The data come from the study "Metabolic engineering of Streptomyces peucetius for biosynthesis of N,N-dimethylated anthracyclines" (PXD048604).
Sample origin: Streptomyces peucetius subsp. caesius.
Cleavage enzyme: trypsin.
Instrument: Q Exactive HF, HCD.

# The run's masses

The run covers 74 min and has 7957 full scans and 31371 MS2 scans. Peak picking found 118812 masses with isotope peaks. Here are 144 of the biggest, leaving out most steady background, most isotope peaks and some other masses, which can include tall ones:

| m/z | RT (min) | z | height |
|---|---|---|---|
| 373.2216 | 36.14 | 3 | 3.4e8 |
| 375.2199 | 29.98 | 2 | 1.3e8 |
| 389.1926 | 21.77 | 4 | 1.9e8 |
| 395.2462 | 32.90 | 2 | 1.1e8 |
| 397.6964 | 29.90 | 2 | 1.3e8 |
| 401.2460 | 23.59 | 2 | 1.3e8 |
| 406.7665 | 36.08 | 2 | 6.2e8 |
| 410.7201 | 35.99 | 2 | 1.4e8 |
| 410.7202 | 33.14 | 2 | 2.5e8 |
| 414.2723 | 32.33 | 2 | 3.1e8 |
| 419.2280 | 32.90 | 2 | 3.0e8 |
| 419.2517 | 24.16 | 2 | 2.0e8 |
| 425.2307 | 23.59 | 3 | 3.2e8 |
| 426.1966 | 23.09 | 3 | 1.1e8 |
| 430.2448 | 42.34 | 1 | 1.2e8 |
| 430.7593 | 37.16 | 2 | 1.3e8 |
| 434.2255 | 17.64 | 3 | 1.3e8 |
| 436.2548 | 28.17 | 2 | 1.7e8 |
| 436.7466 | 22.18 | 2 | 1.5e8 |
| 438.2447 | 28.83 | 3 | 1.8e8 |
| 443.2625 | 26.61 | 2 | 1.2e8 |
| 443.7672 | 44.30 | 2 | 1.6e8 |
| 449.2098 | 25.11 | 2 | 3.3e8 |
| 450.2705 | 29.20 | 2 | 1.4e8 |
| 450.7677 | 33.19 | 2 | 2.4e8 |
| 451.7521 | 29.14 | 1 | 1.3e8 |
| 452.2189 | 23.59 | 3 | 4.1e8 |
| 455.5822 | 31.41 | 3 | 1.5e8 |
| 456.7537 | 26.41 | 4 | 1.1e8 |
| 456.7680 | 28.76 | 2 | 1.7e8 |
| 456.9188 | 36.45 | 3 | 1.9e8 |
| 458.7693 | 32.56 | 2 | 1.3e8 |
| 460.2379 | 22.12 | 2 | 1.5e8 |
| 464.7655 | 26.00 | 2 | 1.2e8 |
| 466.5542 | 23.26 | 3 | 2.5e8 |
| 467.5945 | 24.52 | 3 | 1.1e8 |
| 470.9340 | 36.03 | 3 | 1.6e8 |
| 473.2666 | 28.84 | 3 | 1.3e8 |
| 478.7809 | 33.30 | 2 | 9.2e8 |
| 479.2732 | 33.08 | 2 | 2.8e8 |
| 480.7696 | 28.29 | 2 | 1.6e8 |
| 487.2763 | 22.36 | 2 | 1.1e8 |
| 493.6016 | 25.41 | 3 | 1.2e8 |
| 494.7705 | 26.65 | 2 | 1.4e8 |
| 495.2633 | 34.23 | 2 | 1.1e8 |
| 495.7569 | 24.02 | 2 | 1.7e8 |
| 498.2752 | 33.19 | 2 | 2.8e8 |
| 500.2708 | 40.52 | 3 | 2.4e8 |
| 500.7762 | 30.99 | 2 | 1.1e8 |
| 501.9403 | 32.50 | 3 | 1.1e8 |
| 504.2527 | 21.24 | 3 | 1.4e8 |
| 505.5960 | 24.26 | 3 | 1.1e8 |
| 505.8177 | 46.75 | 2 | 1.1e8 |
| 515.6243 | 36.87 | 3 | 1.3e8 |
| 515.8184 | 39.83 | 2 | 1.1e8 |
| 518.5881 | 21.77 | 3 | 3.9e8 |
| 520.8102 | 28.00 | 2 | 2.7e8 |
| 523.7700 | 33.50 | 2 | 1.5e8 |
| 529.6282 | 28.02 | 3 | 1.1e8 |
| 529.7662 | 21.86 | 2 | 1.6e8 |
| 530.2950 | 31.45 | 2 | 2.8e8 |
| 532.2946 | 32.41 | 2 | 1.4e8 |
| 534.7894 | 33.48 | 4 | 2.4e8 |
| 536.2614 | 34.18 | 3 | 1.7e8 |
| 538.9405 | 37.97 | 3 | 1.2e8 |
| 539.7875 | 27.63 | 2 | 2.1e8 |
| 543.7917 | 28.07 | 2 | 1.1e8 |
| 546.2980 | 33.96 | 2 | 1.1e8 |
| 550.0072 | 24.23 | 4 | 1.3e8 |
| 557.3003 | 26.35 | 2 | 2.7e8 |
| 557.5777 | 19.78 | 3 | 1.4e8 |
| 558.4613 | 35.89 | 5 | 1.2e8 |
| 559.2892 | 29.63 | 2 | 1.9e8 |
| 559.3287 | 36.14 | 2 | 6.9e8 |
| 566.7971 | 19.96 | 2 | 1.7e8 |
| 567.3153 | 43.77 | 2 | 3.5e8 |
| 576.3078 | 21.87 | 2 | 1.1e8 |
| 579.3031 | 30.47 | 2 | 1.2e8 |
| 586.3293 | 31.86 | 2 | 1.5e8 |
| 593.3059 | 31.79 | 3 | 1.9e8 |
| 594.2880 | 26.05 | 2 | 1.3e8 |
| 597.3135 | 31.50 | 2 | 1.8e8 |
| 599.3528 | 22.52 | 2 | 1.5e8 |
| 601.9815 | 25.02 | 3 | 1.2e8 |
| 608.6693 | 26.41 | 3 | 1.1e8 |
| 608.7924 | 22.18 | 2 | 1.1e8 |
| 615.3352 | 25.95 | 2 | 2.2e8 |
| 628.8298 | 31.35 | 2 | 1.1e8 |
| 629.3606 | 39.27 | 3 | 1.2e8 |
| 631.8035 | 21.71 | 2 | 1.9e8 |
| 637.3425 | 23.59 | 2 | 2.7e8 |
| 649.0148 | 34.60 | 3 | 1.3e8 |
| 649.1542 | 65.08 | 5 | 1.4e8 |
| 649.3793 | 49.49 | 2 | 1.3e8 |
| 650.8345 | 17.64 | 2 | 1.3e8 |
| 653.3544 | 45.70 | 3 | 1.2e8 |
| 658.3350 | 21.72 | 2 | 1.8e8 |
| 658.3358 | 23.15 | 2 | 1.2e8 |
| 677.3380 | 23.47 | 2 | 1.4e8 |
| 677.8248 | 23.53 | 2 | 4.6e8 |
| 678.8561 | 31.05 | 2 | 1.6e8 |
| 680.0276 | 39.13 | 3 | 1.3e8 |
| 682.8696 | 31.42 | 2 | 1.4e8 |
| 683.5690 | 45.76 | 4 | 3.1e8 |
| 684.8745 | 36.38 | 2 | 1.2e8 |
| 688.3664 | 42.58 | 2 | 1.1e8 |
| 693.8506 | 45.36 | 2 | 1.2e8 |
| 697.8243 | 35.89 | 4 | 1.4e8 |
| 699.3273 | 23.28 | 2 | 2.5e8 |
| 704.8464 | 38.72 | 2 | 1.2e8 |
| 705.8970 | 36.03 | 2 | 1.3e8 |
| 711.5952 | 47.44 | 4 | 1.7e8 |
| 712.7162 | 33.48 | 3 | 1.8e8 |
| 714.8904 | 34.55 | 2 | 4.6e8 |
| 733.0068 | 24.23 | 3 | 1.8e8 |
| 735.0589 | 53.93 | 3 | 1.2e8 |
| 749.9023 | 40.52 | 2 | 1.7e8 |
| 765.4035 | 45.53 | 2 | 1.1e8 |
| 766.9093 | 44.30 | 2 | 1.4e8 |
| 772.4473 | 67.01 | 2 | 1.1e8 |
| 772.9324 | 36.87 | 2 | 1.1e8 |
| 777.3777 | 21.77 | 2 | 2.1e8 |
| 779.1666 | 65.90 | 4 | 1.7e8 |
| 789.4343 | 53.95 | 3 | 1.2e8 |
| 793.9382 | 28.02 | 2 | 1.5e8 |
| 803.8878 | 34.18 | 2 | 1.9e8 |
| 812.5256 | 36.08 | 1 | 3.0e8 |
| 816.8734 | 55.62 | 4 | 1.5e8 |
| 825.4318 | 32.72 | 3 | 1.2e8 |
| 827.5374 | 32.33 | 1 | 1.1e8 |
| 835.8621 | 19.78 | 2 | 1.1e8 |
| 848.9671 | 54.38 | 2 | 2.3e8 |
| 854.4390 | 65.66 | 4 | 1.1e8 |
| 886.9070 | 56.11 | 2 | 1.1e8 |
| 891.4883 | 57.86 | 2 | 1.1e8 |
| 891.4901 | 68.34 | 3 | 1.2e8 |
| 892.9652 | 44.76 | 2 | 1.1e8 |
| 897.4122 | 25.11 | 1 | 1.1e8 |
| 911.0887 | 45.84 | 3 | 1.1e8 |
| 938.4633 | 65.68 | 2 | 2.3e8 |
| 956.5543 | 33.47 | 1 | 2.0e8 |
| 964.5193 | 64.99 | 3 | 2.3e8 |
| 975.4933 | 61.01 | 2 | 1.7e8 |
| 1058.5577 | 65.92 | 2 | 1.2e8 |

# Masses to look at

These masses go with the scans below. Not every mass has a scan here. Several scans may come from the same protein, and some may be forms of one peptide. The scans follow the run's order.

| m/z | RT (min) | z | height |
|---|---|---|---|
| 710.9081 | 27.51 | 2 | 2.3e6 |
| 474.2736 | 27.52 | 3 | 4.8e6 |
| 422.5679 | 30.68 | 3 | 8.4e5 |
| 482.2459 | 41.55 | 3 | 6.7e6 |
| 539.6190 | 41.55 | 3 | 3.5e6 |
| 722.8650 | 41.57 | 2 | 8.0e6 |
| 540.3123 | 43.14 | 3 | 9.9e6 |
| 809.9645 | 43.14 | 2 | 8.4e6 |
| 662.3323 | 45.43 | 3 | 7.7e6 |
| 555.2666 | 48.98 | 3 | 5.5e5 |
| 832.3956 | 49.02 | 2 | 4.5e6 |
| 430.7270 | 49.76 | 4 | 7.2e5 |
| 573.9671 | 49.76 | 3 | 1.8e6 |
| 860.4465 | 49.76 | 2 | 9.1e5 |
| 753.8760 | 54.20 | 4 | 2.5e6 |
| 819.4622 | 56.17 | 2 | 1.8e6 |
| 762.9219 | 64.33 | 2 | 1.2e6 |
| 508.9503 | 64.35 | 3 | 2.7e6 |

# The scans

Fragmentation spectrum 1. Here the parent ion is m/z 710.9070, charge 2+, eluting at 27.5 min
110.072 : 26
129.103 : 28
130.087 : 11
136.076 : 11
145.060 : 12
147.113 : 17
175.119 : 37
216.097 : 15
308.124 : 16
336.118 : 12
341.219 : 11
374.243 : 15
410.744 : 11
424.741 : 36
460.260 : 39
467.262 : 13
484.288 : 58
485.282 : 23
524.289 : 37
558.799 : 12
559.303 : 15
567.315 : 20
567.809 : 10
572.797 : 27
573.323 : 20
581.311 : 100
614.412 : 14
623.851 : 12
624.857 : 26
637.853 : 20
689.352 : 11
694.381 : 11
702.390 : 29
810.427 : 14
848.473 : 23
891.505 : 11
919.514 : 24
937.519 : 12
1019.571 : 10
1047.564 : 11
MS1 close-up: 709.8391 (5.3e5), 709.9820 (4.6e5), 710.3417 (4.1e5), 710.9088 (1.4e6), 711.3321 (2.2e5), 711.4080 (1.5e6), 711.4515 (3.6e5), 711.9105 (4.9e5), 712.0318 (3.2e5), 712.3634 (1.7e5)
ID: RLVDLNHAQNIK (confidence 0.99)
From: DNA-directed RNA polymerase subunit beta' (rpoC, A0ABY6I9X6)
Fragment annotation: 147.113 y1 +K, 374.243 y3 +NI, 937.519 y8, 484.288 b4, 848.473 b7 +LNH, 424.741 b7 2+, 919.514 b8 +A, 460.260 b8 2+, 1047.564 b9 +Q, 524.289 b9 2+, 581.311 b10 2+ +N, 637.853 b11 2+ +I, 129.103 y1-H2O, 130.087 y1-NH3, 623.851 y11-H2O 2+, 467.262 b4-NH3, 572.797 b10-NH3 2+, 1019.571 a9, 702.390 prec-NH3 2+, 110.072 Imm-H

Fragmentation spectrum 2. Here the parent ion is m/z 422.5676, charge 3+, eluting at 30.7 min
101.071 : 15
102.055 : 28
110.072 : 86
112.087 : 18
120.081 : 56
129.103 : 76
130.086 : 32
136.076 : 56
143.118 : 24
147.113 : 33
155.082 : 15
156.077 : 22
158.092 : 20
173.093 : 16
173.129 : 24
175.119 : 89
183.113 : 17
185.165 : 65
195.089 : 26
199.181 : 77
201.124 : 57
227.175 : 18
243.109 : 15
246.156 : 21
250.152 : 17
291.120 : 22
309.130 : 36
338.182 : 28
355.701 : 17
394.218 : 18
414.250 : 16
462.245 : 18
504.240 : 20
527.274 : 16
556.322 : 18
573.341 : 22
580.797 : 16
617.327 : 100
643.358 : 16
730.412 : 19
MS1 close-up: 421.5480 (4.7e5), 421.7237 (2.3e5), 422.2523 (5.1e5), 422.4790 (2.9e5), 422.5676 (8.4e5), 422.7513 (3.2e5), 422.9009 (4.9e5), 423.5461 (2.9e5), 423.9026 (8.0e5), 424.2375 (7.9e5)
ID: LVDLN(+0.98)HAQNIK (confidence 0.75) or another sequence or form (confidence 0.25)
From: DNA-directed RNA polymerase subunit beta' (rpoC, A0ABY6I9X6), if the peptide is right
Fragment annotation: 147.113 y1 +K, 573.341 y5, 355.701 y6 2+ +H, 527.274 y9 2+ +DLN(+0.98), 129.103 y1-H2O, 130.086 y1-NH3, 338.182 b6-H2O 2+, 185.165 a2, 101.071 Imm-Q, 110.072 Imm-H

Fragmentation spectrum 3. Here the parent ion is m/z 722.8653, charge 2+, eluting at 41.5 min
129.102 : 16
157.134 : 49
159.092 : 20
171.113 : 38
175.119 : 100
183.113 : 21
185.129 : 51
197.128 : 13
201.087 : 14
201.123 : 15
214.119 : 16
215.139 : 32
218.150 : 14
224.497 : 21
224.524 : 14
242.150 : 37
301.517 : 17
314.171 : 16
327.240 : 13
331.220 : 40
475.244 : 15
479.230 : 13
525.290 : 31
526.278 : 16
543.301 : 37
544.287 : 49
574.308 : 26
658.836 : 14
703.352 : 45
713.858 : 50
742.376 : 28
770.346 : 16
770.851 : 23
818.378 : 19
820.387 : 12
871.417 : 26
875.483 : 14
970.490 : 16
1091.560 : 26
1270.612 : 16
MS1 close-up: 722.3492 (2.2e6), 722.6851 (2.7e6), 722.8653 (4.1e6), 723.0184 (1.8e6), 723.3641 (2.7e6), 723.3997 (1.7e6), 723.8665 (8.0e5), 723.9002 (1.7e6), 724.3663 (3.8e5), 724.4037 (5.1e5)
ID: EIDRLDEVWNR (confidence 0.99)
From: DNA-directed RNA polymerase subunit beta' (rpoC, A0ABY6I9X6)
Fragment annotation: 175.119 y1 +R, 475.244 y3 +WN, 574.308 y4 +V, 703.352 y5 +E, 818.378 y6 +D, 544.287 y8 2+ +RL, 314.171 b5 2+, 742.376 b6 +D, 871.417 b7 +E, 970.490 b8 +V, 1270.612 b10 +WN, 215.139 a2, 713.858 prec-H2O 2+, 159.092 Imm-W

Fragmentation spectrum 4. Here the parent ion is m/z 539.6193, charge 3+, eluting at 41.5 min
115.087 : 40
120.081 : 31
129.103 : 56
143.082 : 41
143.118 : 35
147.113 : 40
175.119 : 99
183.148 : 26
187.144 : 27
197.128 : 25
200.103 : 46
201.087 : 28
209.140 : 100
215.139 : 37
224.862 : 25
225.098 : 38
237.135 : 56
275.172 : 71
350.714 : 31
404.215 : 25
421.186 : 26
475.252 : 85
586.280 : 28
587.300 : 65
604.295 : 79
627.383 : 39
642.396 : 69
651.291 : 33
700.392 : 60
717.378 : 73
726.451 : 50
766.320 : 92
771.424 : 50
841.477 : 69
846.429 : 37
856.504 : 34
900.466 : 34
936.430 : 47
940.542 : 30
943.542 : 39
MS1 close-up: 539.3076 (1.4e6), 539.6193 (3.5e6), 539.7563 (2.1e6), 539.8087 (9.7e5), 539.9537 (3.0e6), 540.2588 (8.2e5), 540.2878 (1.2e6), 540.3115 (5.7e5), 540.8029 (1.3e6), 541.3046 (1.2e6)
ID: KLETDLAELEAEGAK (confidence 0.99)
From: DNA-directed RNA polymerase subunit beta' (rpoC, A0ABY6I9X6)
Fragment annotation: 147.113 y1 +K, 275.172 y3 +GA, 404.215 y4 +E, 475.252 y5 +A, 604.295 y6 +E, 717.378 y7 +L, 846.429 y8 +E, 587.300 b5, 700.392 b6 +L, 771.424 b7 +A, 900.466 b8 +E, 129.103 y1-H2O, 586.280 y6-H2O

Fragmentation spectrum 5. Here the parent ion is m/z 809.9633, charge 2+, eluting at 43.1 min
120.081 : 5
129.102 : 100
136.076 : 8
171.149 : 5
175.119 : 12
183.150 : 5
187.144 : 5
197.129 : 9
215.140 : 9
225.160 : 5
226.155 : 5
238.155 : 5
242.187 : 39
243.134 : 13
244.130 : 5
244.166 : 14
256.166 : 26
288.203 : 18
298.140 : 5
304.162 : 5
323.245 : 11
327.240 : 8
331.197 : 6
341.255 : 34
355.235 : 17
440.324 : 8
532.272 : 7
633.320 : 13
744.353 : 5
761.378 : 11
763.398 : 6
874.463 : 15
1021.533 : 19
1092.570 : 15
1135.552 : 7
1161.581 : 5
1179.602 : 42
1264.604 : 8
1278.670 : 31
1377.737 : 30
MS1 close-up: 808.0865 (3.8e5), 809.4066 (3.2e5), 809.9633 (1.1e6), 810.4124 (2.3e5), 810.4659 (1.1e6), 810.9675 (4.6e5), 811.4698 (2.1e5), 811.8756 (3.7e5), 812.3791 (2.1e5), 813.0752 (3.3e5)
ID: LKVVSAFLQTSNSPK (confidence 0.99)
From: DNA-directed RNA polymerase subunit beta' (rpoC, A0ABY6I9X6)
Fragment annotation: 244.166 y2 +PK, 331.197 y3 +S, 532.272 y5 +SN, 633.320 y6 +T, 761.378 y7 +Q, 874.463 y8 +L, 1021.533 y9 +F, 1092.570 y10 +A, 1179.602 y11 +S, 1278.670 y12 +V, 1377.737 y13 +V, 242.187 b2 +LK, 341.255 b3 +V, 440.324 b4 +V, 129.102 y1-H2O, 226.155 y2-H2O, 744.353 y7-NH3, 1161.581 y11-H2O, 225.160 b2-NH3, 323.245 b3-H2O, 327.240 int. KVV, 120.081 Imm-F

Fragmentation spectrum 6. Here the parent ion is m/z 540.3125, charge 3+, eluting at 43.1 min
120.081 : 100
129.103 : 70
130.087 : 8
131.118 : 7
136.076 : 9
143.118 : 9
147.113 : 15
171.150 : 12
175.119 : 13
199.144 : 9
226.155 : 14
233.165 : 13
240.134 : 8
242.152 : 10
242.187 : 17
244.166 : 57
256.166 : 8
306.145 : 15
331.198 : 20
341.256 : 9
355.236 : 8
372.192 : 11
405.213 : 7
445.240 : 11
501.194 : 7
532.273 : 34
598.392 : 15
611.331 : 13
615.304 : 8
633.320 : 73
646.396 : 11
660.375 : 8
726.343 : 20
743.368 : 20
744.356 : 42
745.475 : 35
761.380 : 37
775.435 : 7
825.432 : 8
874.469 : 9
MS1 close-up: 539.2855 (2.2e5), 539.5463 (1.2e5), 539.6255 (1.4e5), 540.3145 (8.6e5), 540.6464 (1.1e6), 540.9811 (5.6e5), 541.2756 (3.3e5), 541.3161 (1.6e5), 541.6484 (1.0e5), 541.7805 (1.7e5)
Same neutral mass as scan 5, in a different charge state and at about the same time. The peaks in common include scan 5's b2, b3, y2, y3, y5, y6, y7 and y8.
ID: LKVVSAFLQTSNSPK (confidence 0.99)
From: DNA-directed RNA polymerase subunit beta' (rpoC, A0ABY6I9X6)
Fragment annotation: 147.113 y1 +K, 244.166 y2 +P, 331.198 y3 +S, 445.240 y4 +N, 532.273 y5 +S, 633.320 y6 +T, 761.380 y7 +Q, 874.469 y8 +L, 242.187 b2 +LK, 341.256 b3 +V, 598.392 b6 +VSA, 129.103 y1-H2O, 130.087 y1-NH3, 226.155 y2-H2O, 615.304 y6-H2O, 743.368 y7-H2O, 744.356 y7-NH3, 372.192 y7-H2O 2+, 171.150 int. VV-CO, 199.144 int. VV, 242.152 int. LQ, 306.145 int. SAF, 405.213 int. VSAF, 120.081 Imm-F

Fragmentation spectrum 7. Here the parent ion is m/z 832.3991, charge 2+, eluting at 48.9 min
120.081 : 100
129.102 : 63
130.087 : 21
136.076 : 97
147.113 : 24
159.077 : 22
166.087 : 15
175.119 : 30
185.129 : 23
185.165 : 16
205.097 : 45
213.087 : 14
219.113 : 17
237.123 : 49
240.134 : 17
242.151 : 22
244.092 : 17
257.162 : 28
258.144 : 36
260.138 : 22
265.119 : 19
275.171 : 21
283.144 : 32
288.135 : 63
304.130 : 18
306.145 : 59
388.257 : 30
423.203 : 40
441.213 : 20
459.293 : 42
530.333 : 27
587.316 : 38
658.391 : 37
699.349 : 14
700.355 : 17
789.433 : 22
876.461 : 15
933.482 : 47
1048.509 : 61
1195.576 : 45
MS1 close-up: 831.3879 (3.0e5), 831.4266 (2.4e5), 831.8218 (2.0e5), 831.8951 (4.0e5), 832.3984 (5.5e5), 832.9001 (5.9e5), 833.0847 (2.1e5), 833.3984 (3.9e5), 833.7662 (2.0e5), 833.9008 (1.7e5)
ID: FGTYFDGSMGAAALQK (confidence 0.99)
From: DNA-directed RNA polymerase subunit beta' (rpoC, A0ABY6I9X6)
Fragment annotation: 147.113 y1 +K, 275.171 y2 +Q, 388.257 y3 +L, 459.293 y4 +A, 530.333 y5 +A, 658.391 y7 +GA, 789.433 y8 +M, 876.461 y9 +S, 933.482 y10 +G, 1048.509 y11 +D, 1195.576 y12 +F, 205.097 b2 +FG, 306.145 b3 +T, 129.102 y1-H2O, 130.087 y1-NH3, 257.162 y2-H2O, 258.144 y2-NH3, 288.135 b3-H2O, 159.077 int. GT, 185.129 int. AL, 237.123 int. TY-CO, 242.151 int. LQ, 265.119 int. TY, 120.081 Imm-F, 136.076 Imm-Y

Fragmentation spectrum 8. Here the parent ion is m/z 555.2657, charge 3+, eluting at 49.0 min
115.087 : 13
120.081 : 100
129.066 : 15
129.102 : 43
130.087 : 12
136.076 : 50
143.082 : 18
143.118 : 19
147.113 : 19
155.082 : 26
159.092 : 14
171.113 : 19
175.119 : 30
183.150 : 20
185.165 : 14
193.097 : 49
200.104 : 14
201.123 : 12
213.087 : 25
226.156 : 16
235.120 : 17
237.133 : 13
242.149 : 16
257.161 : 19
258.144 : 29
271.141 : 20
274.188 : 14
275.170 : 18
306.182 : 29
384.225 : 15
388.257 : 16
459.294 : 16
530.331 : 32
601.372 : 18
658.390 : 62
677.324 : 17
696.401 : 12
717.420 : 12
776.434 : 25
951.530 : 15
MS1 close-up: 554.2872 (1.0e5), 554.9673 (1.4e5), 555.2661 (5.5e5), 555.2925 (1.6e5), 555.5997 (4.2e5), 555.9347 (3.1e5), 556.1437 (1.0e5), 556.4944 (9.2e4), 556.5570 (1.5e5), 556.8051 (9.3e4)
Same neutral mass as scan 7, at another charge and at about the same time. Shared peaks include scan 7's y1, y2, y3, y4, y5 and y7.
ID: FGTYFDGSMGAAALQK (confidence 0.90)
From: DNA-directed RNA polymerase subunit beta' (rpoC, A0ABY6I9X6)
Fragment annotation: 147.113 y1 +K, 275.170 y2 +Q, 388.257 y3 +L, 459.294 y4 +A, 530.331 y5 +A, 601.372 y6 +A, 658.390 y7 +G, 129.102 y1-H2O, 130.087 y1-NH3, 257.161 y2-H2O, 258.144 y2-NH3, 200.104 int. GAA, 271.141 int. GAAA, 384.225 int. AALQ, 120.081 Imm-F, 136.076 Imm-Y

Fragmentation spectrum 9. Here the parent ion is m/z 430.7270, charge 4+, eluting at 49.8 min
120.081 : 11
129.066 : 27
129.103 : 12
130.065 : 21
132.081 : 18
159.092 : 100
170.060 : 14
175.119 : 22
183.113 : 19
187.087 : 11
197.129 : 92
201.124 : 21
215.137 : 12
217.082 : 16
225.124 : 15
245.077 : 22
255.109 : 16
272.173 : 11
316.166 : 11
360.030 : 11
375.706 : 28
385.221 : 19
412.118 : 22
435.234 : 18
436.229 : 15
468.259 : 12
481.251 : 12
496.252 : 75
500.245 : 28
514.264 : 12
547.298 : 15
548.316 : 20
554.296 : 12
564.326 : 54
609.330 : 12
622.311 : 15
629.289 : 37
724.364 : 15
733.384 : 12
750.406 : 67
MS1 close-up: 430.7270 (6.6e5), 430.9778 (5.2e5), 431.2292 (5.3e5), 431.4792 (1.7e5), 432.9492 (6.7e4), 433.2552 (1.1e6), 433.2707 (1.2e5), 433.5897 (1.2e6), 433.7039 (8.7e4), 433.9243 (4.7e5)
ID: EIDRLDEVWNRFK (confidence 0.90)
From: DNA-directed RNA polymerase subunit beta' (rpoC, A0ABY6I9X6)
Fragment annotation: 564.326 y4, 750.406 y5 +W, 375.706 y5 2+, 514.264 b4, 129.103 y1-H2O, 547.298 y4-NH3, 733.384 y5-NH3, 481.251 y7-NH3 2+, 225.124 b2-H2O, 496.252 b4-H2O, 609.330 b5-H2O, 724.364 b6-H2O, 215.137 a2, 217.082 int. DE-CO, 245.077 int. DE, 385.221 int. IDR, 500.245 int. DRLD, 120.081 Imm-F, 159.092 Imm-W

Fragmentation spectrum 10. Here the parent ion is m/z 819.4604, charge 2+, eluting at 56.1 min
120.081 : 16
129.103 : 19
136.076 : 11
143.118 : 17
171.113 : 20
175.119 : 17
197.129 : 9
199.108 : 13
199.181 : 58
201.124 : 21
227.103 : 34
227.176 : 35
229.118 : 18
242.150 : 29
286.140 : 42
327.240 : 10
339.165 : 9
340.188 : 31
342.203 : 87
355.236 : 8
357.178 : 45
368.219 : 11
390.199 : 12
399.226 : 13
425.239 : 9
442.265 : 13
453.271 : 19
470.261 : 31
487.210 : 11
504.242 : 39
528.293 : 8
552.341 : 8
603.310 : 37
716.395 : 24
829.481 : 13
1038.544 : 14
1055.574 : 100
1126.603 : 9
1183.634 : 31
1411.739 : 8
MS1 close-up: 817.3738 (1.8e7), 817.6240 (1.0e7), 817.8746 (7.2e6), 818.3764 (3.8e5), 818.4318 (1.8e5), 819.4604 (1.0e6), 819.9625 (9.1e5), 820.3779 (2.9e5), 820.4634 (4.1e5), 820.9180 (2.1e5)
ID: LLDLGAPEIIVNNEK (confidence 0.99)
From: DNA-directed RNA polymerase subunit beta' (rpoC, A0ABY6I9X6)
Fragment annotation: 390.199 y3 +NEK, 504.242 y4 +N, 603.310 y5 +V, 716.395 y6 +I, 829.481 y7 +I, 1055.574 y9 +PE, 528.293 y9 2+, 1126.603 y10 +A, 1183.634 y11 +G, 1411.739 y13 +DL, 227.176 b2 +LL, 342.203 b3 +D, 129.103 y1-H2O, 1038.544 y9-NH3, 199.181 a2, 143.118 int. LG-CO, 171.113 int. LG, 199.108 int. PE-CO, 201.124 int. LD-CO, 227.103 int. PE, 229.118 int. LD, 242.150 int. LGA, 286.140 int. DLG, 340.188 int. PEI, 357.178 int. DLGA, 399.226 int. LDLG, 453.271 int. PEII, 552.341 int. PEIIV

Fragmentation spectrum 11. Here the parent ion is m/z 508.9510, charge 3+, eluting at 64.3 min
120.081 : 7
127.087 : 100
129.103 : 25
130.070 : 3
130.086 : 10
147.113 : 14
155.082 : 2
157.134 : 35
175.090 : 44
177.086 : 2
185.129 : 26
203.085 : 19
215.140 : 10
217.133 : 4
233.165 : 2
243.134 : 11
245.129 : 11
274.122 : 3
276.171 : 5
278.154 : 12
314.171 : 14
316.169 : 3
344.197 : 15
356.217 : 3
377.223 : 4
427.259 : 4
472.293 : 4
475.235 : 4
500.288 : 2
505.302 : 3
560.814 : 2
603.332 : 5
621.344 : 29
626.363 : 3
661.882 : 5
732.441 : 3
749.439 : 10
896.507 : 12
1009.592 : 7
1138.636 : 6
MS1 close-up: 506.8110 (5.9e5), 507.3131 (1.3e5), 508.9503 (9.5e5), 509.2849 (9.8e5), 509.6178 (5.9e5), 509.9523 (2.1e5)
ID: AMALELFKPFVMK (confidence 0.99)
From: DNA-directed RNA polymerase subunit beta' (rpoC, A0ABY6I9X6)
Fragment annotation: 147.113 y1 +K, 278.154 y2 +M, 377.223 y3 +V, 621.344 y5 +PF, 749.439 y6 +K, 896.507 y7 +F, 1009.592 y8 +L, 505.302 y8 2+, 1138.636 y9 +E, 626.363 y10 2+ +L, 661.882 y11 2+ +A, 203.085 b2 +AM, 274.122 b3 +A, 129.103 y1-H2O, 130.086 y1-NH3, 560.814 y9-H2O 2+, 175.090 a2, 314.171 int. ALE, 316.169 int. MAL, 344.197 int. PFV, 356.217 int. LEL, 427.259 int. ALEL, 472.293 int. KPFV, 475.235 int. PFVM, 120.081 Imm-F

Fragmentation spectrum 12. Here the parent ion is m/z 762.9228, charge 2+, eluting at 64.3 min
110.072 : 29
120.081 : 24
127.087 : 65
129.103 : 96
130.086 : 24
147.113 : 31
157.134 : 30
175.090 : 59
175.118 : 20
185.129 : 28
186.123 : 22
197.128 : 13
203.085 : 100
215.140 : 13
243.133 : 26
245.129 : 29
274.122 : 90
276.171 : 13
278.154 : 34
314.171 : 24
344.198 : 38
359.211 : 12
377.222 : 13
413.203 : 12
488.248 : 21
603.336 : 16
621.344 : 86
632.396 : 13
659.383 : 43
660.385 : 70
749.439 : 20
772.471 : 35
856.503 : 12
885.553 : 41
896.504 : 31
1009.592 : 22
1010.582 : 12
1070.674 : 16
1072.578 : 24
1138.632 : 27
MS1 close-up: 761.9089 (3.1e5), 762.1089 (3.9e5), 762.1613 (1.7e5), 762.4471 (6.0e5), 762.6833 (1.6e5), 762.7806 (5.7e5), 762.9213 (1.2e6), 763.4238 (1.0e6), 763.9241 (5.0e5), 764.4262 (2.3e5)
The same neutral mass as scan 11, at another charge and at about the same time. The peaks in common include scan 11's y1, y2, y3, y5, y6, y7, y8 and y9.
ID: AMALELFKPFVMK (confidence 0.99)
From: DNA-directed RNA polymerase subunit beta' (rpoC, A0ABY6I9X6)
Fragment annotation: 147.113 y1 +K, 278.154 y2 +M, 377.222 y3 +V, 621.344 y5 +PF, 749.439 y6 +K, 896.504 y7 +F, 1009.592 y8 +L, 1138.632 y9 +E, 203.085 b2 +AM, 274.122 b3 +A, 129.103 y1-H2O, 130.086 y1-NH3, 359.211 y3-H2O, 175.090 a2, 157.134 int. AL-CO, 185.129 int. AL, 215.140 int. LE-CO, 243.133 int. LE, 245.129 int. PF, 276.171 int. FK, 314.171 int. ALE, 344.198 int. PFV, 120.081 Imm-F

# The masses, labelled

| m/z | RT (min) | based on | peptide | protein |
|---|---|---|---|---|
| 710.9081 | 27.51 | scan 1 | RLVDLNHAQNIK | rpoC |
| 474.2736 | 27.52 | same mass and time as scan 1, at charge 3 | RLVDLNHAQNIK | rpoC |
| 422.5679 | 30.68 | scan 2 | LVDLN(+0.98)HAQNIK (uncertain) | rpoC, if the peptide is right |
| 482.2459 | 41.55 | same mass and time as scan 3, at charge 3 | EIDRLDEVWNR | rpoC |
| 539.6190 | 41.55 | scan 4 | KLETDLAELEAEGAK | rpoC |
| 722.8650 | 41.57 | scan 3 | EIDRLDEVWNR | rpoC |
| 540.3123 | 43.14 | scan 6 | LKVVSAFLQTSNSPK | rpoC |
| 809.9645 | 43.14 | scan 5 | LKVVSAFLQTSNSPK | rpoC |
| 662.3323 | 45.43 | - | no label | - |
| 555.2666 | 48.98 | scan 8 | FGTYFDGSMGAAALQK | rpoC |
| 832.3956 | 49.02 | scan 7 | FGTYFDGSMGAAALQK | rpoC |
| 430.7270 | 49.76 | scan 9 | EIDRLDEVWNRFK | rpoC |
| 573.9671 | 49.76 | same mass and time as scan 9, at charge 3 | EIDRLDEVWNRFK | rpoC |
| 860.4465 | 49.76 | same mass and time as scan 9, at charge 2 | EIDRLDEVWNRFK | rpoC |
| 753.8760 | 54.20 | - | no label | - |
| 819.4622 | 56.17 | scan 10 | LLDLGAPEIIVNNEK | rpoC |
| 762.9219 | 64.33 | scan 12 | AMALELFKPFVMK | rpoC |
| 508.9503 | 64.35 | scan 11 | AMALELFKPFVMK | rpoC |

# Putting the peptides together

- Scans 1, 3, 4, 5, 6, 7, 8, 9, 10, 11 and 12: 8 peptides of DNA-directed RNA polymerase subunit beta' (rpoC, A0ABY6I9X6). These scans cover residues 176-190, 215-227, 248-263, 296-310, 357-371 and 446-470 of its 1299 residues. Scan 2 may belong here too.